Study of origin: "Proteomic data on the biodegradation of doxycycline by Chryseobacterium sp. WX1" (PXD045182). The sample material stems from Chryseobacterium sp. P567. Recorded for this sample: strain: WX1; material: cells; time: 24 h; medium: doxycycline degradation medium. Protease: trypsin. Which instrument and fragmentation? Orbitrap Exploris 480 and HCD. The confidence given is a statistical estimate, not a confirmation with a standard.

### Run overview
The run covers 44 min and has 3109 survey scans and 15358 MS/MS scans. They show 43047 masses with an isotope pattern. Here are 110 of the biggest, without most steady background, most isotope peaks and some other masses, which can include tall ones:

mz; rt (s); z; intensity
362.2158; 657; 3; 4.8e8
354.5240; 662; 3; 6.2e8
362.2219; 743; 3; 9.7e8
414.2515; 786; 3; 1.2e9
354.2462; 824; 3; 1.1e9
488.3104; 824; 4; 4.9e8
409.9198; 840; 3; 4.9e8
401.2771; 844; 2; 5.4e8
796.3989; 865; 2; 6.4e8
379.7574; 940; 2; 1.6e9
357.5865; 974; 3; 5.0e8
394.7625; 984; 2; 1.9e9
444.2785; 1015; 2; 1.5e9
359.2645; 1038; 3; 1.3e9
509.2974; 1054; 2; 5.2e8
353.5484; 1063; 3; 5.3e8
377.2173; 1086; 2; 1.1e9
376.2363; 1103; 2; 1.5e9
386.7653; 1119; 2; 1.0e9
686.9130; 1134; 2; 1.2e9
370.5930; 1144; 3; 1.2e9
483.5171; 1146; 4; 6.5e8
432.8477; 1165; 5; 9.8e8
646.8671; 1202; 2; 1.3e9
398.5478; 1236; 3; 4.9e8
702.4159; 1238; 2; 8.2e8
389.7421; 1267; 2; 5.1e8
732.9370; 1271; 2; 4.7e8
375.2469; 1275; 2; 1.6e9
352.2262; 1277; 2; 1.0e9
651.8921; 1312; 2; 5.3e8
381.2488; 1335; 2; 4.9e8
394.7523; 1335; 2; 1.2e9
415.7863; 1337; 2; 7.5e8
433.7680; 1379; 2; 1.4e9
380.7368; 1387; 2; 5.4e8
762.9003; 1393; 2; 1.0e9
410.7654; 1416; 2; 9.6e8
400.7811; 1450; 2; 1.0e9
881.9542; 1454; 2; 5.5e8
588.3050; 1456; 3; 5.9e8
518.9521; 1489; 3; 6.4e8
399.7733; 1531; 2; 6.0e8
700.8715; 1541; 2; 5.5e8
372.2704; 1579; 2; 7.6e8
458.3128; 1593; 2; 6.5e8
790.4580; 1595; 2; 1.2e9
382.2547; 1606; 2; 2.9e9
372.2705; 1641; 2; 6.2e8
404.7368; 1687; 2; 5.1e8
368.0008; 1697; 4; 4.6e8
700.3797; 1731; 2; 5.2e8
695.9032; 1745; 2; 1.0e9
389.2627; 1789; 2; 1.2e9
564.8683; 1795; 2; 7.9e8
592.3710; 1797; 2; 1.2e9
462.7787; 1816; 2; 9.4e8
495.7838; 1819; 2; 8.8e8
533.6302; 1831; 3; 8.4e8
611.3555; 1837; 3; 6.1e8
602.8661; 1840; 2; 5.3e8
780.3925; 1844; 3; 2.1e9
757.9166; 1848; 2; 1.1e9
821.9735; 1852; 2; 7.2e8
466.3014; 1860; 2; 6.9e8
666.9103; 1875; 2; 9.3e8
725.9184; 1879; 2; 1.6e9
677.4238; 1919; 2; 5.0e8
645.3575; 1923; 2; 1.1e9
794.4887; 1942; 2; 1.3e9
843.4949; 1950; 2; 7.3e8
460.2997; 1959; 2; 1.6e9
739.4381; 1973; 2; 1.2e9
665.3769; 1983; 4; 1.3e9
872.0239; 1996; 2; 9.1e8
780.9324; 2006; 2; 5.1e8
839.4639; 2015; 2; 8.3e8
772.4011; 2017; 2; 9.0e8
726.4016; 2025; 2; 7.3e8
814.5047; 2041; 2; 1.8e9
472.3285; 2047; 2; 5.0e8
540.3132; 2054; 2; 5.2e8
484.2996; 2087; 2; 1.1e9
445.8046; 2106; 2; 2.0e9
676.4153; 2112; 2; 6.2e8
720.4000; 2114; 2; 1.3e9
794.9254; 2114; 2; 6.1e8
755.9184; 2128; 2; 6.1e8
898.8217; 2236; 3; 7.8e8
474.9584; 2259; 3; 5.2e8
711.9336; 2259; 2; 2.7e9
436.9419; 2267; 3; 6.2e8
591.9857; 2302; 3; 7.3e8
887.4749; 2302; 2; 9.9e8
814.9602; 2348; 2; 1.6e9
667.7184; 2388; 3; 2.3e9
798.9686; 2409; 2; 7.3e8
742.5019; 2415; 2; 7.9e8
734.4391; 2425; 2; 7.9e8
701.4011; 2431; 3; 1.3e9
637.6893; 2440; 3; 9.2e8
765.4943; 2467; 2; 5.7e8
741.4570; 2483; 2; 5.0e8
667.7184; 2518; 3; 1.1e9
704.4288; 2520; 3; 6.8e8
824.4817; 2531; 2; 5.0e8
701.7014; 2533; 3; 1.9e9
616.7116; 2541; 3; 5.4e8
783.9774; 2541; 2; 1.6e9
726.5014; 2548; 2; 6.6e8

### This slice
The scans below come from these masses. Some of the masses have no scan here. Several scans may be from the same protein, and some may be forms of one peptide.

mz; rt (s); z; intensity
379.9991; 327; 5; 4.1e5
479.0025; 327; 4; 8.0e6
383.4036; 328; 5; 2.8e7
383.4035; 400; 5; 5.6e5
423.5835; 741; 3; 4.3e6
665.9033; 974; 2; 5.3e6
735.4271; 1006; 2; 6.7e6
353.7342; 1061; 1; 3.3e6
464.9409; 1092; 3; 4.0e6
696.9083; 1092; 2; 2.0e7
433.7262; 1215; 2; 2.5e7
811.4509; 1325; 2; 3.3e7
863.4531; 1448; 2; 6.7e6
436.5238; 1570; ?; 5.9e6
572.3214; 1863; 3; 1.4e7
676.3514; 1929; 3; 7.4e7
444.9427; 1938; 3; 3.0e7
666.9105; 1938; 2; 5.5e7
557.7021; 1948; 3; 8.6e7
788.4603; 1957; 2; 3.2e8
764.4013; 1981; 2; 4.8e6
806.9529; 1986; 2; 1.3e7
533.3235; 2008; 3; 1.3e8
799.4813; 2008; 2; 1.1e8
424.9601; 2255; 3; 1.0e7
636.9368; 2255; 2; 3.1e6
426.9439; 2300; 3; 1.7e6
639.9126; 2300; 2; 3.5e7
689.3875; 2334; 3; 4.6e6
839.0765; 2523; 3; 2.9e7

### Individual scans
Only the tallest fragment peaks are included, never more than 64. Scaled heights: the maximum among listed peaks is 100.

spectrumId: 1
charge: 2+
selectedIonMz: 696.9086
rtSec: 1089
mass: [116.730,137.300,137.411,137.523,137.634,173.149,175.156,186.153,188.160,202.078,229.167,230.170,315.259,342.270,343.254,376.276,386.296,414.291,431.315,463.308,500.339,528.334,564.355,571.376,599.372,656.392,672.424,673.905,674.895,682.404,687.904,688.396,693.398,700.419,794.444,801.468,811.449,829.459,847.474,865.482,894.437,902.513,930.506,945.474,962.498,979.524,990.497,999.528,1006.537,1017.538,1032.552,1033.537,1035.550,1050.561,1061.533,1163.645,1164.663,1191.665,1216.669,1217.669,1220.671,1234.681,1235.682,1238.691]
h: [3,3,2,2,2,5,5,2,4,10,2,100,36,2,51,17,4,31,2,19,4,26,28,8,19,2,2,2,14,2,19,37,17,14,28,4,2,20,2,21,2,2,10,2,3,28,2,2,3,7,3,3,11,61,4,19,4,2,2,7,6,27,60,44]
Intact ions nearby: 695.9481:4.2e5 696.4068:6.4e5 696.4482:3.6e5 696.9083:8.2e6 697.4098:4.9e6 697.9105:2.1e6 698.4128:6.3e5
Rank 1: (tmt)-IANATETSK(tmt)
P(correct): 99%
Source protein: Ribonuclease 3 (rnc, A0A1Z3W5M4, Chryseobacterium indologenes)
Assignments:
y1	376.276
y2	463.308
y3	564.355
y4	693.398
y5	794.444
y6	865.482
y7	979.524
y8	1050.561
b1	343.254
b2	414.291
b3	528.334
b4	599.372
b5	700.419
b6	829.459
b7	930.506
b8	1017.538
y6-H2O	847.474
y7-NH3	962.498
y8-H2O	1032.552
y8-NH3	1033.537
b5-H2O	682.404
b6-H2O	811.449
b8-H2O	999.528
a1	315.259
a2	386.296
a3	500.339
a4	571.376
a5	672.424
a6	801.468
a7	902.513
p-H2O++	687.904
p-NH3++	688.396
tag ion	230.170

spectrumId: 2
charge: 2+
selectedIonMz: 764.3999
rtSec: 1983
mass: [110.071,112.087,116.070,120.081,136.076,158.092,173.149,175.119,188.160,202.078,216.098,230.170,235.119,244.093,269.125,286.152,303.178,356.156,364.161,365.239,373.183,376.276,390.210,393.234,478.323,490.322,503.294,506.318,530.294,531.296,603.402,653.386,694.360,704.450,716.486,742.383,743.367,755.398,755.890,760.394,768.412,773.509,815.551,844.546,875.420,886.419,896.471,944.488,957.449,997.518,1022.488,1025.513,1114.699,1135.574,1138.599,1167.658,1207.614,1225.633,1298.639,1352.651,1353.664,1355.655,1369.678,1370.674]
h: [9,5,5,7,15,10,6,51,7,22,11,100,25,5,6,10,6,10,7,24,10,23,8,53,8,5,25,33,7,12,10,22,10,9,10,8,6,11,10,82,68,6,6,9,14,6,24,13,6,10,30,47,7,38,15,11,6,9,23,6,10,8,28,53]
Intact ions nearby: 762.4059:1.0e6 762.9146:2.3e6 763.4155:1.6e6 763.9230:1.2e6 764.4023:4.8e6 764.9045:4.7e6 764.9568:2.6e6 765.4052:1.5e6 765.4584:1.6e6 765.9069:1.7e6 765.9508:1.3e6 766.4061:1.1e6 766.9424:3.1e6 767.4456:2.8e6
Rank 1: (tmt)-YLFDQELSQR
P(correct): 99%
Source protein: Ferritin (EG352_17660, A0AAD1DX14, Chryseobacterium indologenes)
Assignments:
y1	175.119
y2	303.178
y3	390.210
y4	503.294
y6	760.394
y7	875.420
y8	1022.488
y9	1135.574
b1	393.234
b2	506.318
b3	653.386
b4	768.412
b5	896.471
b6	1025.513
b7	1138.599
b8	1225.633
y1-NH3	158.092
y2-NH3	286.152
y3-NH3	373.183
y6-H2O	742.383
y6-NH3	743.367
b8-H2O	1207.614
a1	365.239
a2	478.323
a6	997.518
p-H2O++	755.398
p-NH3++	755.890
internal-SQ	216.098
internal-DQ	244.093
R-NH3 immonium	112.087
F immonium	120.081
Y immonium	136.076
tag ion	230.170

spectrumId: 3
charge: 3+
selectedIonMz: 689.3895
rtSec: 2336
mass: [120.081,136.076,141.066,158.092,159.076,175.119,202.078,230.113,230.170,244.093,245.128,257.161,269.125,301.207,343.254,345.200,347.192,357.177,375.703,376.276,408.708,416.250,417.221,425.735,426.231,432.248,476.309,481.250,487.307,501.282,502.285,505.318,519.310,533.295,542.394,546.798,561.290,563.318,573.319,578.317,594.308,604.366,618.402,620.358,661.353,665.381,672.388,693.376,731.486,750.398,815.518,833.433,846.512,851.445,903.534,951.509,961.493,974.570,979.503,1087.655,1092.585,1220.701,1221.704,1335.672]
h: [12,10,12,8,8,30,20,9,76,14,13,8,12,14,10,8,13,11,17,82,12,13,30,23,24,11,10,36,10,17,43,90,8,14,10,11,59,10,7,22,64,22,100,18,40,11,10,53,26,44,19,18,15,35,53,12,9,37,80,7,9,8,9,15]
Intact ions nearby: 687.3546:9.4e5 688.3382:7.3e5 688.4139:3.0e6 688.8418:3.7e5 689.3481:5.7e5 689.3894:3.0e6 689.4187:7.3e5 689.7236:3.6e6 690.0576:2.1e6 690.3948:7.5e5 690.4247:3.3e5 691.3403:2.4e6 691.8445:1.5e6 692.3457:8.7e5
Rank 1: (tmt)-YSNVGTQIAGDILEK(tmt)
P(correct): 99%
Source protein: Class A beta-lactamase-related serine hydrolase (EU348_03890, A0A411DIZ3, Chryseobacterium indologenes)
Assignments:
y1	376.276
y2	505.318
y3	618.402
y4	731.486
y5	846.512
y6	903.534
y7	974.570
y8	1087.655
b3	594.308
b4	693.376
b5	750.398
b6	851.445
b7	979.503
b8	1092.585
b11	1335.672
y2-H2O	487.307
b6-H2O	833.433
b7-H2O	961.493
a4	665.381
a7	951.509
internal-GT-H2O	141.066
internal-GT	159.076
internal-TQ	230.113
internal-AGD	244.093
internal-IAGD	357.177
Y immonium	136.076
tag ion	230.170

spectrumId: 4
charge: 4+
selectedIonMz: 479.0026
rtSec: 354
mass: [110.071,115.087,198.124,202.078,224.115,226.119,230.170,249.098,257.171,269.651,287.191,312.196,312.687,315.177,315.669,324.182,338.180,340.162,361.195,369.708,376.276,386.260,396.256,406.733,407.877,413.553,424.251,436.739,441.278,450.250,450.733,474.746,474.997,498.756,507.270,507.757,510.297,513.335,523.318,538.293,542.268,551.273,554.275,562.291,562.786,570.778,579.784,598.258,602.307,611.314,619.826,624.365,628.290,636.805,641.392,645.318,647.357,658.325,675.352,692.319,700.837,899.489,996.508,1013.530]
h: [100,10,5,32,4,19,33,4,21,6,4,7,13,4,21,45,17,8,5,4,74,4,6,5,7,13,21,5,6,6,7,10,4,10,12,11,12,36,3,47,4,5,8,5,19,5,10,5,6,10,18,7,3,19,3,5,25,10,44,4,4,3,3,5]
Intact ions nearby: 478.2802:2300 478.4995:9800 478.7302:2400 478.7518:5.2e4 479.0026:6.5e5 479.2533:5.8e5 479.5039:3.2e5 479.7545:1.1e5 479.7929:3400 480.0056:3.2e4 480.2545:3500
Rank 1: (tmt)-GHNHPQNSGNQHK(tmt)
P(correct): 99%
Source protein: Transcription termination factor Rho (rho, A0A0N1KSG1, Chryseobacterium indologenes)
Assignments:
y1	376.276
y2	513.335
y2++	257.171
y3	641.392
y5++	406.733
y6	899.489
y6++	450.250
y7	1013.530
y7++	507.270
y9++	619.826
y9+++	413.553
b1	287.191
b2	424.251
b3	538.293
b3++	269.651
b4	675.352
b4++	338.180
b6++	450.733
b7++	507.757
b8++	551.273
b9++	579.784
b10++	636.805
b11++	700.837
y3-NH3	624.365
y3-NH3++	312.687
y4-NH3++	369.708
y8-H2O++	562.291
y8-NH3++	562.786
y9-NH3++	611.314
b4-NH3	658.325
b7-H2O++	498.756
b8-H2O++	542.268
b9-H2O++	570.778
b10-NH3++	628.290
b11-NH3++	692.319
a2	396.256
a3	510.297
a4	647.357
p-NH3++++	474.746
internal-PQ-CO	198.124
internal-PQ	226.119
internal-PQN	340.162
internal-PQNSGN	598.258
H immonium	110.071
tag ion	230.170
p-NH3++++ iso1	474.997

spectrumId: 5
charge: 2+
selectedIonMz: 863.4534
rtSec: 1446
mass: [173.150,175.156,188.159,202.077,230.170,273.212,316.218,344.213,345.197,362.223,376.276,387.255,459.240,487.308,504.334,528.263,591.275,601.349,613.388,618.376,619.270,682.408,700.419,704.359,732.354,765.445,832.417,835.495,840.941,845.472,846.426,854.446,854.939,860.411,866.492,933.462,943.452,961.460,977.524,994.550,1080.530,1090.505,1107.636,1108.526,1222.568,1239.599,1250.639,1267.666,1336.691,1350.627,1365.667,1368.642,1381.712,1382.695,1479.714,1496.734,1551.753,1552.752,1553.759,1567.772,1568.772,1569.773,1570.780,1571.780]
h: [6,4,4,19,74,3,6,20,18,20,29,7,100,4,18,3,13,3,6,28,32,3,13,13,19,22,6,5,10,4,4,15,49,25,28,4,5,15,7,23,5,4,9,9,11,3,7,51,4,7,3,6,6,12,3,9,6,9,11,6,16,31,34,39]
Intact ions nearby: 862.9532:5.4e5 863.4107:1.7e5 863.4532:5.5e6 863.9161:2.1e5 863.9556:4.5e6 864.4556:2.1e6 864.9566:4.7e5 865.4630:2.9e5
Rank 1: (tmt)-NN(deam)C(cam)IQTFNQK(tmt)
P(correct): 90%
Not ruled out: (tmt)-N(deam)NC(cam)IQTFNQK(tmt) (10%)
Too few site-determining ions to place the modification firmly.
Source protein: Uncharacterized protein (EU348_03080, A0A411DII8, Chryseobacterium indologenes)
Assignments (first sequence):
y1	376.276
y2	504.334
y3	618.376
y4	765.445
y5	866.492
y6	994.550
y7	1107.636
y8	1267.666
y9	1382.695
b1	344.213
b2	459.240
b3	619.270
b4	732.354
b5	860.411
b6	961.460
b7	1108.526
b8	1222.568
b9	1350.627
y2-NH3	487.308
y3-NH3	601.349
y6-NH3	977.524
y8-NH3	1250.639
y9-NH3	1365.667
b6-H2O	943.452
a1	316.218
a3	591.275
a4	704.359
a5	832.417
a6	933.462
a7	1080.530
p-H2O++	854.446
p-NH3++	854.939
tag ion	230.170

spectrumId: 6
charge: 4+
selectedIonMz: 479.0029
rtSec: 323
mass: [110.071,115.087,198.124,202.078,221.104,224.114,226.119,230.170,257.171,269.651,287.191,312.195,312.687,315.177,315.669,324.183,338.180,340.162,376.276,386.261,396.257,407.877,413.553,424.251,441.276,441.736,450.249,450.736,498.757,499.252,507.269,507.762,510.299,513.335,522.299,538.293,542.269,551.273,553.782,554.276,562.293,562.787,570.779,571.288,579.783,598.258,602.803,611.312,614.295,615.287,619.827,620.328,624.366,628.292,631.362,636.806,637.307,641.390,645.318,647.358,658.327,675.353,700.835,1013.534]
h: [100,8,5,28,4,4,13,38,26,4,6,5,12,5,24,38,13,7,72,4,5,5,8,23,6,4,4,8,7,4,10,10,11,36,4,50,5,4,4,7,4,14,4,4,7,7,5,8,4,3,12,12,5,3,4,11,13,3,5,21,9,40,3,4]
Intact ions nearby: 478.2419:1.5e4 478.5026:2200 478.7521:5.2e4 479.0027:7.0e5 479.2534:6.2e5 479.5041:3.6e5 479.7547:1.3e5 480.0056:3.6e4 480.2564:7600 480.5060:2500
The same precursor as scan 4. Shared peaks include that scan's y2, y2++, y3, y6++, y7, y7++, y9++ and y9+++.
Rank 1: (tmt)-GHNHPQNSGNQHK(tmt)
P(correct): 99%
Source protein: Transcription termination factor Rho (rho, A0A0N1KSG1, Chryseobacterium indologenes)
Assignments:
y1	376.276
y2	513.335
y2++	257.171
y3	641.390
y6++	450.249
y7	1013.534
y7++	507.269
y9++	619.827
y9+++	413.553
b1	287.191
b2	424.251
b3	538.293
b3++	269.651
b4	675.353
b4++	338.180
b6++	450.736
b7++	507.762
b8++	551.273
b9++	579.783
b10++	636.806
b11++	700.835
y3-NH3	624.366
y3-NH3++	312.687
y8-H2O++	562.293
y8-NH3++	562.787
y9-NH3++	611.312
b4-NH3	658.327
b7-H2O++	498.757
b8-H2O++	542.269
b9-H2O++	570.779
b10-NH3++	628.292
a2	396.257
a3	510.299
a4	647.358
internal-PQ-CO	198.124
internal-PQ	226.119
internal-PQN	340.162
internal-PQNSGN	598.258
H immonium	110.071
tag ion	230.170
y9++ iso1	620.328
b10++ iso1	637.307

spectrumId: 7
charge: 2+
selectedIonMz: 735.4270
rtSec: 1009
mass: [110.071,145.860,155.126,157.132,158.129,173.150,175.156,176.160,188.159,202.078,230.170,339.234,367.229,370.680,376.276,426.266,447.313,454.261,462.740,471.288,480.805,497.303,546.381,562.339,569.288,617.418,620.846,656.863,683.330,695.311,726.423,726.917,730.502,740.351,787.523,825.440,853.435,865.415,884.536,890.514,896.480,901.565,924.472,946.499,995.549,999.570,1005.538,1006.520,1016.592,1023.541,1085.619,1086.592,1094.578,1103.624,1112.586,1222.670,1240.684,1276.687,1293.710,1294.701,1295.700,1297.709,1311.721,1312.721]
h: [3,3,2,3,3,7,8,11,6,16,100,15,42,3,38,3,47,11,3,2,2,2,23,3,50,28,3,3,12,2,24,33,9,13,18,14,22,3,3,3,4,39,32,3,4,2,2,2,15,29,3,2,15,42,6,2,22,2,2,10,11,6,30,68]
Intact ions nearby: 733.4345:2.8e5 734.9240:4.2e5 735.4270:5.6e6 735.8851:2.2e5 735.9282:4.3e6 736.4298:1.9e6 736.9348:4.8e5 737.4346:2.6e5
Rank 1: (tmt)-HSDNGLAVAK(tmt)
P(correct): 99%
Source protein: Cystathionine gamma-synthase (EG352_09805, A0AAD0YTK4, Chryseobacterium indologenes)
Assignments:
y1	376.276
y2	447.313
y3	546.381
y4	617.418
y5	730.502
y6	787.523
y7	901.565
y8	1016.592
y9	1103.624
b1	367.229
b2	454.261
b3	569.288
b4	683.330
b5	740.351
b5++	370.680
b6	853.435
b7	924.472
b7++	462.740
b8	1023.541
b9	1094.578
y7-NH3	884.536
y8-NH3	999.570
y9-H2O	1085.619
y9-NH3	1086.592
b8-H2O	1005.538
b8-NH3	1006.520
a1	339.234
a2	426.266
a6	825.440
a7	896.480
a8	995.549
p-H2O++	726.423
p-NH3++	726.917
H immonium	110.071
tag ion	230.170

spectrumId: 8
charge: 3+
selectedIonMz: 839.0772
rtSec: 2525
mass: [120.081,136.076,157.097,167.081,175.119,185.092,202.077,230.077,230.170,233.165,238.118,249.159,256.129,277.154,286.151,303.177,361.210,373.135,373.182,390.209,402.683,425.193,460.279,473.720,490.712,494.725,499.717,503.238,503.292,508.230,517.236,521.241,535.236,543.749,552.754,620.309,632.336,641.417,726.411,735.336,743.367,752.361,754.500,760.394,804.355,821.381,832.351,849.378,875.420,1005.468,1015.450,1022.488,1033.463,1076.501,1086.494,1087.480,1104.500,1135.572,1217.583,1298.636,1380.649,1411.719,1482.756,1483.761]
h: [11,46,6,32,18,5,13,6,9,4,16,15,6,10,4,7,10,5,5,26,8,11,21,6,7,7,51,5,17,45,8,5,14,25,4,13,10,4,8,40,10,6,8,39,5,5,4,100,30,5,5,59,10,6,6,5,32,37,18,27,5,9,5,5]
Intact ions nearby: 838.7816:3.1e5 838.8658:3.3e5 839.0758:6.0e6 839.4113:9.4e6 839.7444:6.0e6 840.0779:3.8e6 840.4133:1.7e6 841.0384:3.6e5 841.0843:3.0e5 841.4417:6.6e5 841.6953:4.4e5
Against scan 2, this peptide measures about 987.42 Da heavier. Shared peaks include scan 2's y1, y2, y3, y4, y6, y7, y8 and y9. Moved by the same mass: that scan's b1 to 1380.649 (b10 here).
Rank 1: (tmt)-MVC(cam)DNPSALYLFDQELSQR
P(correct): 99%
Source protein: Ferritin (EG352_17660, A0AAD1DX14, Chryseobacterium indologenes)
Assignments:
y1	175.119
y2	303.177
y3	390.209
y4	503.292
y5	632.336
y6	760.394
y7	875.420
y8	1022.488
y9	1135.572
y10	1298.636
y11	1411.719
y12	1482.756
b1	361.210
b2	460.279
b3	620.309
b4	735.336
b5	849.378
b7	1033.463
b8	1104.500
b9	1217.583
b10	1380.649
y2-NH3	286.151
y3-NH3	373.182
y6-NH3	743.367
y8-NH3	1005.468
y8-NH3++	503.238
b5-NH3	832.351
b7-H2O	1015.450
b8-H2O	1086.494
b8-NH3	1087.480
a5	821.381
a8	1076.501
internal-PS-CO	157.097
internal-PS-H2O	167.081
internal-PS	185.092
internal-DN	230.077
internal-PSA-H2O	238.118
internal-LY-CO	249.159
internal-PSA	256.129
internal-LY	277.154
internal-DQE	373.135
F immonium	120.081
Y immonium	136.076
tag ion	230.170
y12 iso1	1483.761

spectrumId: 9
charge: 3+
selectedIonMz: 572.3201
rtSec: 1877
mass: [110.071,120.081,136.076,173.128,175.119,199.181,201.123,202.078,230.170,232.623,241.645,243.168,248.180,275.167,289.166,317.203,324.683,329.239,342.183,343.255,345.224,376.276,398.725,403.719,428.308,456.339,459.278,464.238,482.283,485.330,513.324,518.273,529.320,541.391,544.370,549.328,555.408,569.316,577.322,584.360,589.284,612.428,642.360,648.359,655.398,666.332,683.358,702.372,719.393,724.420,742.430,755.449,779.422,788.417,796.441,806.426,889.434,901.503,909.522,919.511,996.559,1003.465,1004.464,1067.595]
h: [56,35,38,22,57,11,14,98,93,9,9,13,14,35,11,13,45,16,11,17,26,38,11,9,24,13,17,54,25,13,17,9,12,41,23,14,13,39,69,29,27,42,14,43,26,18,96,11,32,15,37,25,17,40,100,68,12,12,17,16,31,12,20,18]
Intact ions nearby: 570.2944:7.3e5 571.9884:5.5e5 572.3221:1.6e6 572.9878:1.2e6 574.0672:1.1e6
Rank 1: (tmt)-SM(ox)IAASILNSHGIR
P(correct): 99%
Source protein: MBL fold metallo-hydrolase (EG352_14155, A0AAD0YX05, Chryseobacterium indologenes)
Assignments:
y1	175.119
y3	345.224
y4	482.283
y4++	241.645
y5	569.316
y6	683.358
y6++	342.183
y7	796.441
y7++	398.725
y8	909.522
y9	996.559
y10	1067.595
b1	317.203
b2	464.238
b3	577.322
b4	648.359
b5	719.393
b6	806.426
b7	919.511
y6-NH3	666.332
y7-NH3	779.422
b3-CH4SO	513.324
b4-CH4SO	584.360
b5-CH4SO	655.398
b6-CH4SO	742.430
b6-H2O	788.417
b7-H2O	901.503
a3	549.328
internal-SI-CO	173.128
internal-SI	201.123
H immonium	110.071
tag ion	230.170

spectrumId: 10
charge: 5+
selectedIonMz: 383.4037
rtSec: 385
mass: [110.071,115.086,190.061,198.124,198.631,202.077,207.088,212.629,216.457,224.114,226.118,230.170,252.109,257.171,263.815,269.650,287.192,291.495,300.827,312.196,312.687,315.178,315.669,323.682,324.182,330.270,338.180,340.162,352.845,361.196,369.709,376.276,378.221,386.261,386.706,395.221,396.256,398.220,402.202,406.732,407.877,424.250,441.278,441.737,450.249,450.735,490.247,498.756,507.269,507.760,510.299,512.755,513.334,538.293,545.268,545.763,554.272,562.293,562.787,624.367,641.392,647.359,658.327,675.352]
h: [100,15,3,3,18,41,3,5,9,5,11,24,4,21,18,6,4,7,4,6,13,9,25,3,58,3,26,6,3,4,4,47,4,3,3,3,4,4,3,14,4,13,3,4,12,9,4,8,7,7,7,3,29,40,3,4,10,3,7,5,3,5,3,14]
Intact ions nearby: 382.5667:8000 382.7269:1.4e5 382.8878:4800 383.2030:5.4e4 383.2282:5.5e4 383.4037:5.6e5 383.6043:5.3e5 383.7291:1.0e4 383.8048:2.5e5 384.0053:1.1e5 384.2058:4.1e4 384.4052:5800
Same neutral mass as scan 6, in a different charge state. Shared peaks include scan 6's b6++, b7++, y1, y2, y2++, y3, y6++ and y7++.
Rank 1: (tmt)-GHNHPQNSGNQHK(tmt)
P(correct): 99%
Source protein: Transcription termination factor Rho (rho, A0A0N1KSG1, Chryseobacterium indologenes)
Assignments:
y1	376.276
y2	513.334
y2++	257.171
y3	641.392
y4++	378.221
y5++	406.732
y6++	450.249
y7++	507.269
b1	287.192
b2	424.250
b2++	212.629
b3	538.293
b3++	269.650
b4	675.352
b4++	338.180
b5++	386.706
b6++	450.735
b6+++	300.827
b7++	507.760
y3-NH3	624.367
y3-NH3++	312.687
y4-NH3++	369.709
y5-NH3++	398.220
y8-H2O++	562.293
y8-NH3++	562.787
b4-NH3	658.327
b7-H2O++	498.756
a2	396.256
a3	510.299
a4	647.359
internal-PQ-CO	198.124
internal-HN-CO	224.114
internal-PQ	226.118
internal-HN	252.109
internal-PQN	340.162
H immonium	110.071
tag ion	230.170

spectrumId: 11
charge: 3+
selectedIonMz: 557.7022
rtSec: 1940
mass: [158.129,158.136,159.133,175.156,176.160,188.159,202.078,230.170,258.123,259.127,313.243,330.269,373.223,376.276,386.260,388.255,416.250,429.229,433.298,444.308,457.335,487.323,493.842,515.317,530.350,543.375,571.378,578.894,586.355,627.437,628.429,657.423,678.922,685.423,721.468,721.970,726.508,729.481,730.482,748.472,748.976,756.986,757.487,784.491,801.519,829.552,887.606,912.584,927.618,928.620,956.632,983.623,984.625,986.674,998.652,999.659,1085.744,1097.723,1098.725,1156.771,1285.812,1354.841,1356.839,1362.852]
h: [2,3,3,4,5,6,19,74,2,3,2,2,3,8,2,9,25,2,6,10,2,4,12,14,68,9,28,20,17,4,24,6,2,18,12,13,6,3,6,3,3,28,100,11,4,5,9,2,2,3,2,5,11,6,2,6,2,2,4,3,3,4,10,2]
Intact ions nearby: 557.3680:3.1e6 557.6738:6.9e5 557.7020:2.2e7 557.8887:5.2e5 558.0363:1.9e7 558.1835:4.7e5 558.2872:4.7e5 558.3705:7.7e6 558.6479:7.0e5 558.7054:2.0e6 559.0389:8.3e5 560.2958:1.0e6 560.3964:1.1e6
Rank 1: (tmt)-WVAVVK(tmt)PGK(tmt)
P(correct): 99%
Source protein: Large ribosomal subunit protein uL16 (rplP, A0A1Z3W7F3, Chryseobacterium indologenes)
Assignments:
y1	376.276
y2	433.298
y3	530.350
y4	887.606
y4++	444.308
y5	986.674
y5++	493.842
y6	1085.744
y6++	543.375
y7	1156.771
y7++	578.894
y8++	628.429
b1	416.250
b2	515.317
b3	586.355
b4	685.423
b5	784.491
b6++	571.378
a1	388.255
a2	487.323
a4	657.423
internal-VK(tmt)	457.335
internal-AVVK(tmt)	627.437
tag ion	230.170

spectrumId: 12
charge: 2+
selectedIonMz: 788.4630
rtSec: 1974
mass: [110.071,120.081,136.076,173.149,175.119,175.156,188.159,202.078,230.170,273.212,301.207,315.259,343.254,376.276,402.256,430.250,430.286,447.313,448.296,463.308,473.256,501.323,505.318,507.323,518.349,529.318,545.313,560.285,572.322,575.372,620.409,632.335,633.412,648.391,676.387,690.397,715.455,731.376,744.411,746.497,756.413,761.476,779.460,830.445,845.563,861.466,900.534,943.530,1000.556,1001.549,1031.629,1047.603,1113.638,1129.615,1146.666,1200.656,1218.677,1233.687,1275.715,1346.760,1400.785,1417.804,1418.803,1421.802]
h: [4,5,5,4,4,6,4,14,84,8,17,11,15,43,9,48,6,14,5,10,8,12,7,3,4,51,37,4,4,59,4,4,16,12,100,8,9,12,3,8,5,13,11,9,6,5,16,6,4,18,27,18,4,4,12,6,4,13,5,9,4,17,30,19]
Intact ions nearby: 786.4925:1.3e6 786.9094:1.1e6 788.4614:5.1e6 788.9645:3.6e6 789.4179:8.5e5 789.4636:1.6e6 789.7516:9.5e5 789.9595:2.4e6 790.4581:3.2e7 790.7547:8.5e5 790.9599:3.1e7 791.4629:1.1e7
Rank 1: (tmt)-AEVFIPDGAAK(tmt)
P(correct): 98%
Source protein: Uncharacterized protein (EU348_03080, A0A411DII8, Chryseobacterium indologenes)
Assignments:
y1	376.276
y2	447.313
y3	518.349
y4	575.372
y5	690.397
y7	900.534
y8	1047.603
y9	1146.666
y10	1275.715
b1	301.207
b2	430.250
b3	529.318
b4	676.387
b7	1001.549
b9	1129.615
b10	1200.656
y2-NH3	430.286
a1	273.212
a2	402.256
a3	501.323
a4	648.391
p-H2O++	779.460
F immonium	120.081
tag ion	230.170

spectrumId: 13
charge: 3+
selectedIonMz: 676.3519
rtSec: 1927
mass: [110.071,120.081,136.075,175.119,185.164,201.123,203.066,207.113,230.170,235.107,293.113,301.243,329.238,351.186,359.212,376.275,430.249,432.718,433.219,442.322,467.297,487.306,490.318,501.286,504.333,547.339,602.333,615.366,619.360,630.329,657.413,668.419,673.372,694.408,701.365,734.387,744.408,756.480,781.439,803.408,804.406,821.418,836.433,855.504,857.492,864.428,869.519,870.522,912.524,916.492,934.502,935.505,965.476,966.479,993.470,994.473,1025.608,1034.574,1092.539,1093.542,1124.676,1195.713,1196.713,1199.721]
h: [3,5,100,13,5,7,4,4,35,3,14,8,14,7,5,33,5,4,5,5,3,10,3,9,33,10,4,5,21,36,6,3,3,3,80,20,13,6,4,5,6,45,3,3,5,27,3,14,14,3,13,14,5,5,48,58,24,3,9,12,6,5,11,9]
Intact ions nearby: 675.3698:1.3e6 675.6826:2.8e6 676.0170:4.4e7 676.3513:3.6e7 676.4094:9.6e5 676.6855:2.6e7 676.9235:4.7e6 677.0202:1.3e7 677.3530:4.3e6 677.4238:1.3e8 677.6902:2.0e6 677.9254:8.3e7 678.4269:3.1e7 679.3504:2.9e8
Rank 1: no reliable match

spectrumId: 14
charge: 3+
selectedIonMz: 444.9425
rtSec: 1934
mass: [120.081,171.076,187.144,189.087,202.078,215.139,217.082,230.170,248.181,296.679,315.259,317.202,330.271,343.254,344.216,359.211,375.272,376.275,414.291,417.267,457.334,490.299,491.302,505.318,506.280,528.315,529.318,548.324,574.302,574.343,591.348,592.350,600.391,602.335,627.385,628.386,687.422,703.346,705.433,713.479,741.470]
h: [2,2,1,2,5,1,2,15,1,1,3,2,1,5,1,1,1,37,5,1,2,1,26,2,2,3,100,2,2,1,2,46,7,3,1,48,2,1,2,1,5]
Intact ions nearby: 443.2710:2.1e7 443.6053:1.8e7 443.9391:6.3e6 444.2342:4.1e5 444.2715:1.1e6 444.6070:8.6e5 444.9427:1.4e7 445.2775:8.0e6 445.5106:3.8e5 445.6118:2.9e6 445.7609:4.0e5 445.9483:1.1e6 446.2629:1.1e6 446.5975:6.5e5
Rank 1: (tmt)-IADVITDK(tmt)
P(correct): 98%
Source protein: Cystathionine gamma-synthase (EG352_09805, A0AAD0YTK4, Chryseobacterium indologenes)
Assignments:
y1	376.275
y2	491.302
y3	592.350
y3++	296.679
y4	705.433
b1	343.254
b2	414.291
b3	529.318
b4	628.386
b5	741.470
y3-H2O	574.343
y4-H2O	687.422
y4-H2O++	344.216
a1	315.259
a4	600.391
a5	713.479
internal-IT-CO	187.144
internal-TD-CO	189.087
internal-IT	215.139
internal-TD	217.082
tag ion	230.170

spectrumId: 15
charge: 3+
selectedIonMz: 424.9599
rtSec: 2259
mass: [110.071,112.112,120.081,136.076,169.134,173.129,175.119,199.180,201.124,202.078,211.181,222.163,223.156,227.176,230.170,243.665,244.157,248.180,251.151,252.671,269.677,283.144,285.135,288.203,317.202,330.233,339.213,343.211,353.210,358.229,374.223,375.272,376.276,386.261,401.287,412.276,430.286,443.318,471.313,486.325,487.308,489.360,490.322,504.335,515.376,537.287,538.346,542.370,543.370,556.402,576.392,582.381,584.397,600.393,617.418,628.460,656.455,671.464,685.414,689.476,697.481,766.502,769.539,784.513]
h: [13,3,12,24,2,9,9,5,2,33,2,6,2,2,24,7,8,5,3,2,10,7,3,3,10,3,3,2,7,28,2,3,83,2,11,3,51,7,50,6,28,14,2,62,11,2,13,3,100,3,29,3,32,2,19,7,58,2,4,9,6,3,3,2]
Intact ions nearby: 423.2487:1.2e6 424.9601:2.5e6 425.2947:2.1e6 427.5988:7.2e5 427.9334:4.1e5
Rank 1: (tmt)-SLLLLQK(tmt)
P(correct): 95%
Source protein: Lipoprotein (metQ, A0A0N1KTY5, Chryseobacterium indologenes)
Assignments:
y1	376.276
y2	504.335
y2++	252.671
y3	617.418
b1	317.202
b2	430.286
b3	543.370
b4	656.455
b5	769.539
y2-H2O	486.325
y2-NH3	487.308
y2-NH3++	244.157
y3-NH3	600.393
b2-H2O	412.276
a3	515.376
a4	628.460
internal-LL-CO	199.180
internal-LL	227.176
tag ion	230.170

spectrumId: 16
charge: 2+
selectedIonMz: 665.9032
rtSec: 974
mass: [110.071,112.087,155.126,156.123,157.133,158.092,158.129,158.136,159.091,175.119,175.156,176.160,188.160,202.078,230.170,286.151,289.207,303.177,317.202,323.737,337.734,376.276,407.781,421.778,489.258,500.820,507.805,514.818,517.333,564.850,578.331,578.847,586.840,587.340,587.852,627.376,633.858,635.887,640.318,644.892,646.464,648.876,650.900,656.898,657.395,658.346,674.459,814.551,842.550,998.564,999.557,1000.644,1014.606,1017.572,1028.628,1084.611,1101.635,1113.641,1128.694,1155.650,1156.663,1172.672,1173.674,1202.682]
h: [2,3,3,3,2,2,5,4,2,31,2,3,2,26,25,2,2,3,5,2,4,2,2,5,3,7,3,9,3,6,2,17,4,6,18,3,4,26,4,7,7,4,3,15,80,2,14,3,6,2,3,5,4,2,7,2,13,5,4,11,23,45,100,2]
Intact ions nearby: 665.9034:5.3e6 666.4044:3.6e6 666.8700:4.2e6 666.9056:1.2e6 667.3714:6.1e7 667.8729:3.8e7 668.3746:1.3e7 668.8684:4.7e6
Rank 1: (tmt)-SK(tmt)PAWQR
P(correct): 90%
Source protein: Zinc metalloprotease (rseP, A0AAD0YXD6, Chryseobacterium indologenes)
Assignments:
y1	175.119
y2	303.177
y3	489.258
y6	1014.606
y6++	507.805
b1	317.202
b2	674.459
b4	842.550
b4++	421.778
b5	1028.628
b5++	514.818
b6++	578.847
y1-NH3	158.092
y2-NH3	286.151
y5-NH3	640.318
a1	289.207
a2	646.464
a4	814.551
p-H2O++	656.898
p-NH3++	657.395
R-NH3 immonium	112.087
W immonium	159.091
tag ion	230.170

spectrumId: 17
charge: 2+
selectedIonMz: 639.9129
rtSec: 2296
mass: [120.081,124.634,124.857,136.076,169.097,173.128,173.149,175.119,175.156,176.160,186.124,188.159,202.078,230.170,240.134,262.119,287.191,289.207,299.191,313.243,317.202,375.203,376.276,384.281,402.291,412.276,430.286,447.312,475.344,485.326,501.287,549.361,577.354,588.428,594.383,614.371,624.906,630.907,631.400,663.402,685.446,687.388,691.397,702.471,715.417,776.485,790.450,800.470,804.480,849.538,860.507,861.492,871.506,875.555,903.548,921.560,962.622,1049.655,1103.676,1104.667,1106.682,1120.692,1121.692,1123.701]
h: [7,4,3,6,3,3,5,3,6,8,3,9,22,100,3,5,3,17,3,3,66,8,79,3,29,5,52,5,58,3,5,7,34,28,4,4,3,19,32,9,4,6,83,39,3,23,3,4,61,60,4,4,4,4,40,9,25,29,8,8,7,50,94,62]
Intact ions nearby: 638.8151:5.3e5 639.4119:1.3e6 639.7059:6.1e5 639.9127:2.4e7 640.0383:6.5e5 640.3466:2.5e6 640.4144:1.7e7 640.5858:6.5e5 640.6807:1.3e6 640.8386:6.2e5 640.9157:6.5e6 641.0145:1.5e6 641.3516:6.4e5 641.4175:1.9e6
Rank 1: (tmt)-SIFNIVK(tmt)
P(correct): 95%
Source protein: Ferritin (EG352_17660, A0AAD1DX14, Chryseobacterium indologenes)
Assignments:
y1	376.276
y2	475.344
y3	588.428
y4	702.471
y5	849.538
y6	962.622
b1	317.202
b2	430.286
b3	577.354
b4	691.397
b5	804.480
b6	903.548
y4-NH3	685.446
b2-H2O	412.276
a1	289.207
a2	402.291
a3	549.361
a4	663.402
a5	776.485
a6	875.555
p-H2O++	630.907
p-NH3++	631.400
internal-FN	262.119
internal-IFN	375.203
F immonium	120.081
tag ion	230.170

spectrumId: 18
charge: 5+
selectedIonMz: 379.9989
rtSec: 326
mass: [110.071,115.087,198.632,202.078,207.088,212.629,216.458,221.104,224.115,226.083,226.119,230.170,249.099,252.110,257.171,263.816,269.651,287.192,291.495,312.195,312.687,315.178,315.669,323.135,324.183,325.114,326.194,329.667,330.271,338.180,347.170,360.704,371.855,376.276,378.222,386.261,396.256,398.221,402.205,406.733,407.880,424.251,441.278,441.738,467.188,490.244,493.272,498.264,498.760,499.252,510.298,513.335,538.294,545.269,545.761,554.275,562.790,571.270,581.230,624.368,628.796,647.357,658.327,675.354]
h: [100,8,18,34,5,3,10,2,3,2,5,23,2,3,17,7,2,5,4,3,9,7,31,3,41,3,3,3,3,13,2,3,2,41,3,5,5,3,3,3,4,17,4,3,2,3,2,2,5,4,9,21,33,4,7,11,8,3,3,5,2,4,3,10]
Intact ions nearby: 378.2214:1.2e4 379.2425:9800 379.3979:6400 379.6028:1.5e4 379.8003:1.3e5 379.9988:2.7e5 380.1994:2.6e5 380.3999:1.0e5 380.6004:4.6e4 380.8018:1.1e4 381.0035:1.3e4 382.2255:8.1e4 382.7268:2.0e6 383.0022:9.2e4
Against scan 4, the neutral mass is about 17.02 Da lighter. Shared peaks include scan 4's b3, b3++, b4, b4++, y1, y2, y2++ and y5++. Moved by the same mass, divided by the ion's charge: that scan's b9++ to 571.270, y7++ to 498.760, y9+++ to 407.880.
Rank 1: (tmt)-GHNHPQN(-nh3)SGNQHK(tmt)
P(correct): 50%
Not ruled out: (tmt)-GHNHPQNSGNQ(-nh3)HK(tmt) (5%); (tmt)-GHNHPQNSGN(-nh3)QHK(tmt) (5%)
Too few site-determining ions to place the modification firmly.
Source protein: Transcription termination factor Rho (rho, A0A0N1KSG1, Chryseobacterium indologenes), if the peptide is right
Assignments (first sequence):
y1	376.276
y2	513.335
y2++	257.171
y4++	378.222
y5++	406.733
y7++	498.760
y8++	562.790
y9+++	407.880
b1	287.192
b2	424.251
b2++	212.629
b3	538.294
b3++	269.651
b4	675.354
b4++	338.180
b9++	571.270
y3-NH3	624.368
y3-NH3++	312.687
y5-NH3++	398.221
y8-NH3++	554.275
b4-NH3	658.327
b4-NH3++	329.667
b7-H2O++	490.244
a2	396.256
a3	510.298
a4	647.357
internal-HN-CO	224.115
internal-QN(-nh3)	226.083
internal-PQ	226.119
internal-HN	252.110
internal-PQN(-nh3)	323.135
internal-PQN(-nh3)SG	467.188
internal-PQN(-nh3)SGN	581.230
H immonium	110.071
tag ion	230.170

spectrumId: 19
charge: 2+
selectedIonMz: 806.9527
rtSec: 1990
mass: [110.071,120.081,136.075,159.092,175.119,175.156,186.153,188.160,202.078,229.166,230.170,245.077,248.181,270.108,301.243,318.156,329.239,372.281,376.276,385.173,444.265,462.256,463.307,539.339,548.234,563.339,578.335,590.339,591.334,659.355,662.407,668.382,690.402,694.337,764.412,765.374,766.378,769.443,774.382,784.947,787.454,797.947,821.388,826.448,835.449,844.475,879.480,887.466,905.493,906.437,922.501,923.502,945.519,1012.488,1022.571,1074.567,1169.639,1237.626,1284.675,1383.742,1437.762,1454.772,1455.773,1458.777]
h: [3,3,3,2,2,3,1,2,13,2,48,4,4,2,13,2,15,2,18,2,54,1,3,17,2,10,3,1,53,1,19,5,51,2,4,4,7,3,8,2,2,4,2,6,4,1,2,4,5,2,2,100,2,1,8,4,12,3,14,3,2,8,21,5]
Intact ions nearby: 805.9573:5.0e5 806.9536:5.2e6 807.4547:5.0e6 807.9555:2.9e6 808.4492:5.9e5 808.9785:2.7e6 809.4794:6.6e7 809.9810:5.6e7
Rank 1: (tmt)-VDFVPGTEYK(tmt)
P(correct): 99%
Source protein: Class A beta-lactamase-related serine hydrolase (EU348_03890, A0A411DIZ3, Chryseobacterium indologenes)
Assignments:
y1	376.276
y2	539.339
y3	668.382
y5	826.448
y6	923.502
y6++	462.256
y7	1022.571
y8	1169.639
y9	1284.675
b1	329.239
b2	444.265
b3	591.334
b4	690.402
b5	787.454
b6	844.475
b7	945.519
b8	1074.567
b9	1237.626
y6-H2O	905.493
a1	301.243
a3	563.339
a4	662.407
p-H2O++	797.947
internal-PGTE	385.173
internal-PGTEY	548.234
F immonium	120.081
Y immonium	136.075
tag ion	230.170

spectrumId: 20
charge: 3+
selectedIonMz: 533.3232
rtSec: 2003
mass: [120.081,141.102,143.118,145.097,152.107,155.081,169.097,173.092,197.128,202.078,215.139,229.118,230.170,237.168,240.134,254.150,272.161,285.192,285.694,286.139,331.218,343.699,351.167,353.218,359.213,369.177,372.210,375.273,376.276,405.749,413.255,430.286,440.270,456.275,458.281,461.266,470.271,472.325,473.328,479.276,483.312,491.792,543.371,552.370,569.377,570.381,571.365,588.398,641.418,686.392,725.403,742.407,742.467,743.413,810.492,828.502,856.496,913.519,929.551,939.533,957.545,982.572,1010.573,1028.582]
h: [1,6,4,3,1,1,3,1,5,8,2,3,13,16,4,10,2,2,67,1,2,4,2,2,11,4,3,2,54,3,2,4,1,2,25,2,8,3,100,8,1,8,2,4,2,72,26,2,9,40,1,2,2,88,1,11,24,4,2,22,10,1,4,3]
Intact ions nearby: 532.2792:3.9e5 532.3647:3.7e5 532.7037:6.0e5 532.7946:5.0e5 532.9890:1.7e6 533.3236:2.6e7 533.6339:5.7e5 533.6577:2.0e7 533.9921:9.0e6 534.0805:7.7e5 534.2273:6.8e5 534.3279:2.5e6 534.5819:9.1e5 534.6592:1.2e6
Rank 1: (tmt)-EVLDGLTAPPK(tmt)
P(correct): 99%
Source protein: MBL fold metallo-hydrolase (EG352_14155, A0AAD0YX05, Chryseobacterium indologenes)
Assignments:
y1	376.276
y2	473.328
y2++	237.168
y3	570.381
y3++	285.694
y4	641.418
y5	742.467
b1	359.213
b2	458.281
b3	571.365
b4	686.392
b5	743.413
b6	856.496
b7	957.545
b8	1028.582
y3-H2O	552.370
b2-H2O	440.270
b5-H2O	725.403
b7-H2O	939.533
b8-H2O	1010.573
a1	331.218
a2	430.286
a3	543.371
a6	828.502
a7	929.551
internal-AP-CO	141.102
internal-TA-CO	145.097
internal-TA-H2O	155.081
internal-AP	169.097
internal-TA	173.092
internal-LT-H2O	197.128
internal-LT	215.139
internal-LD	229.118
internal-GLT-H2O	254.150
internal-GLT	272.161
internal-LDG	286.139
tag ion	230.170

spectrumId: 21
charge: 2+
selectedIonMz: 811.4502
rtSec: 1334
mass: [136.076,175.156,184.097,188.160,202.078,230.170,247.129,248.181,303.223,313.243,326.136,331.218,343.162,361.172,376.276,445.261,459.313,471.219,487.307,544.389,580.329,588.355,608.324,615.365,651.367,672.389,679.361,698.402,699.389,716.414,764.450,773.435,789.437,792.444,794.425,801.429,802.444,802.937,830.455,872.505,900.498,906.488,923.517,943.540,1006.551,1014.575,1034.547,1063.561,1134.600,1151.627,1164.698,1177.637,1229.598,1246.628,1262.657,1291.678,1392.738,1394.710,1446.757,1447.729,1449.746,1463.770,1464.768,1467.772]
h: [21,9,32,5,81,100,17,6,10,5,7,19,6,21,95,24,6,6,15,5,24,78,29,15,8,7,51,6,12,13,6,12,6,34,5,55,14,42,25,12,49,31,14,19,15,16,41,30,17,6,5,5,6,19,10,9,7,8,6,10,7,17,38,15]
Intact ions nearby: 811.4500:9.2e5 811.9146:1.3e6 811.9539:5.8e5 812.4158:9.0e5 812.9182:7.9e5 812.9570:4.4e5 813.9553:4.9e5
Rank 1: (tmt)-TNYALNQPDK(tmt)
P(correct): 99%
Source protein: MBL fold metallo-hydrolase (EG352_14155, A0AAD0YX05, Chryseobacterium indologenes)
Assignments:
y1	376.276
y3	588.355
y4	716.414
y5	830.455
y6	943.540
y7	1014.575
y8	1177.637
y9	1291.678
b1	331.218
b2	445.261
b3	608.324
b4	679.361
b5	792.444
b6	906.488
b7	1034.547
b9	1246.628
y4-H2O	698.402
y4-NH3	699.389
b9-NH3	1229.598
a1	303.223
a3	580.329
a4	651.367
a5	764.450
a7	1006.551
p-H2O++	802.444
p-NH3++	802.937
Y immonium	136.076
tag ion	230.170

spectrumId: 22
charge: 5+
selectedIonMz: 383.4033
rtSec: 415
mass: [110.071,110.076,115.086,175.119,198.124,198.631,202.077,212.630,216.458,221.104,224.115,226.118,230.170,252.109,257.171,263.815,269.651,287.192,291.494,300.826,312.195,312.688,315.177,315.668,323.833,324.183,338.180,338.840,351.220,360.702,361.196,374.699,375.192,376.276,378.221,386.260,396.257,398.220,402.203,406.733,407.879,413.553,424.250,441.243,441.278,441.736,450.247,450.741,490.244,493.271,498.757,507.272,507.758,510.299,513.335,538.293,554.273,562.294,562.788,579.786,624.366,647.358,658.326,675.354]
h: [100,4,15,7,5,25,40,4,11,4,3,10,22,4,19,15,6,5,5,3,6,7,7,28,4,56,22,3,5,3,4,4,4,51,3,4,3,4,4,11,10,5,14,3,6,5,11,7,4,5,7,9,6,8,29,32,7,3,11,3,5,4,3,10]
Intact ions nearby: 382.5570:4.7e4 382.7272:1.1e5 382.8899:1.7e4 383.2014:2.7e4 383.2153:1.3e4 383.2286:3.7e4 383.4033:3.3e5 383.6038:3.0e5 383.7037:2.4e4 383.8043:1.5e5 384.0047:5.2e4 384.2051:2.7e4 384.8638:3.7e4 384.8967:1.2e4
Same neutral mass as scan 4, at another charge. Recurring here: that scan's b9++, y1, y2, y2++, y5++, y6++, y7++ and y9+++.
Rank 1: (tmt)-GHNHPQNSGNQHK(tmt)
P(correct): 99%
Source protein: Transcription termination factor Rho (rho, A0A0N1KSG1, Chryseobacterium indologenes)
Assignments:
y1	376.276
y2	513.335
y2++	257.171
y4++	378.221
y5++	406.733
y6++	450.247
y7++	507.272
y9+++	413.553
b1	287.192
b2	424.250
b2++	212.630
b3	538.293
b3++	269.651
b4	675.354
b4++	338.180
b6++	450.741
b6+++	300.826
b7++	507.758
b7+++	338.840
b9++	579.786
y3-NH3	624.366
y3-NH3++	312.688
y5-NH3++	398.220
y6-H2O++	441.243
y8-H2O++	562.294
y8-NH3++	562.788
b4-NH3	658.326
b7-H2O++	498.757
a2	396.257
a3	510.299
a4	647.358
internal-PQ-CO	198.124
internal-HN-CO	224.115
internal-PQ	226.118
internal-HN	252.109
H immonium	110.071
tag ion	230.170

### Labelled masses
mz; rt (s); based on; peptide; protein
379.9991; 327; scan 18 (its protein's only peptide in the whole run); (tmt)-GHNHPQN(-nh3)SGNQHK(tmt) (uncertain); rho, if the peptide is right (rests on one peptide)
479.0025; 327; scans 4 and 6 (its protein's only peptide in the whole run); (tmt)-GHNHPQNSGNQHK(tmt); rho (rests on one peptide)
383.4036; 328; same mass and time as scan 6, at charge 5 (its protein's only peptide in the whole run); (tmt)-GHNHPQNSGNQHK(tmt); rho (rests on one peptide)
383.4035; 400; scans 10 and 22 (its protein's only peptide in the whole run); (tmt)-GHNHPQNSGNQHK(tmt); rho (rests on one peptide)
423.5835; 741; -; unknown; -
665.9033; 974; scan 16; (tmt)-SK(tmt)PAWQR; rseP
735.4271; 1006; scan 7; (tmt)-HSDNGLAVAK(tmt); Cystathionine gamma-synthase (A0AAD0YTK4)
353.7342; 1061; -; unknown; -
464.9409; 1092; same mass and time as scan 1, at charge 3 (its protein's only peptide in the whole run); (tmt)-IANATETSK(tmt); rnc (rests on one peptide)
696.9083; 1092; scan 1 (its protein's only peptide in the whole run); (tmt)-IANATETSK(tmt); rnc (rests on one peptide)
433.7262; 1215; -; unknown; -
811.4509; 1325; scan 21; (tmt)-TNYALNQPDK(tmt); MBL fold metallo-hydrolase (A0AAD0YX05)
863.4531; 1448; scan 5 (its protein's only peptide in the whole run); (tmt)-NN(deam)C(cam)IQTFNQK(tmt) (site uncertain); Uncharacterized protein (A0A411DII8) (rests on one peptide)
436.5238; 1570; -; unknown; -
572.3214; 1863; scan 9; (tmt)-SM(ox)IAASILNSHGIR; MBL fold metallo-hydrolase (A0AAD0YX05)
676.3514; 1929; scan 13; unknown; -
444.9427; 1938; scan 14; (tmt)-IADVITDK(tmt); Cystathionine gamma-synthase (A0AAD0YTK4)
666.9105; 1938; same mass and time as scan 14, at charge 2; (tmt)-IADVITDK(tmt); Cystathionine gamma-synthase (A0AAD0YTK4)
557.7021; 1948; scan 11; (tmt)-WVAVVK(tmt)PGK(tmt); rplP
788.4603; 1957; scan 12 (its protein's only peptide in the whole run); (tmt)-AEVFIPDGAAK(tmt); Uncharacterized protein (A0A411DII8) (rests on one peptide)
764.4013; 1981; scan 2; (tmt)-YLFDQELSQR; Ferritin (A0AAD1DX14)
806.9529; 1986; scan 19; (tmt)-VDFVPGTEYK(tmt); Class A beta-lactamase-related serine hydrolase (A0A411DIZ3)
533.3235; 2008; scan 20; (tmt)-EVLDGLTAPPK(tmt); MBL fold metallo-hydrolase (A0AAD0YX05)
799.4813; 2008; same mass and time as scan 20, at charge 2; (tmt)-EVLDGLTAPPK(tmt); MBL fold metallo-hydrolase (A0AAD0YX05)
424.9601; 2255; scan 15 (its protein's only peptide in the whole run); (tmt)-SLLLLQK(tmt); metQ (rests on one peptide)
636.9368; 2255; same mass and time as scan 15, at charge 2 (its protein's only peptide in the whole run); (tmt)-SLLLLQK(tmt); metQ (rests on one peptide)
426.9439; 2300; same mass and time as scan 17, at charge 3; (tmt)-SIFNIVK(tmt); Ferritin (A0AAD1DX14)
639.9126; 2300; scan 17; (tmt)-SIFNIVK(tmt); Ferritin (A0AAD1DX14)
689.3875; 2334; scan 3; (tmt)-YSNVGTQIAGDILEK(tmt); Class A beta-lactamase-related serine hydrolase (A0A411DIZ3)
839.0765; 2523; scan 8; (tmt)-MVC(cam)DNPSALYLFDQELSQR; Ferritin (A0AAD1DX14)

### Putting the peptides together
- Scans 2, 8 and 17: 3 peptides of Ferritin (EG352_17660, A0AAD1DX14, Chryseobacterium indologenes). These scans cover residues 100-106 and 143-161 of its 169 residues.
- Scans 3 and 19: 2 peptides of Class A beta-lactamase-related serine hydrolase (EU348_03890, A0A411DIZ3, Chryseobacterium indologenes). These scans cover residues 186-210 of its 372 residues.
- Scans 5 and 12: 2 peptides of Uncharacterized protein (EU348_03080, A0A411DII8, Chryseobacterium indologenes). These scans cover residues 47-56 and 83-93 of its 136 residues.
- Scans 7 and 14: 2 peptides of Cystathionine gamma-synthase (EG352_09805, A0AAD0YTK4, Chryseobacterium indologenes). These scans cover residues 127-134 and 252-261 of its 379 residues.
- Scans 9, 20 and 21: 3 peptides of MBL fold metallo-hydrolase (EG352_14155, A0AAD0YX05, Chryseobacterium indologenes). These scans cover residues 206-215, 221-231 and 426-439 of its 469 residues.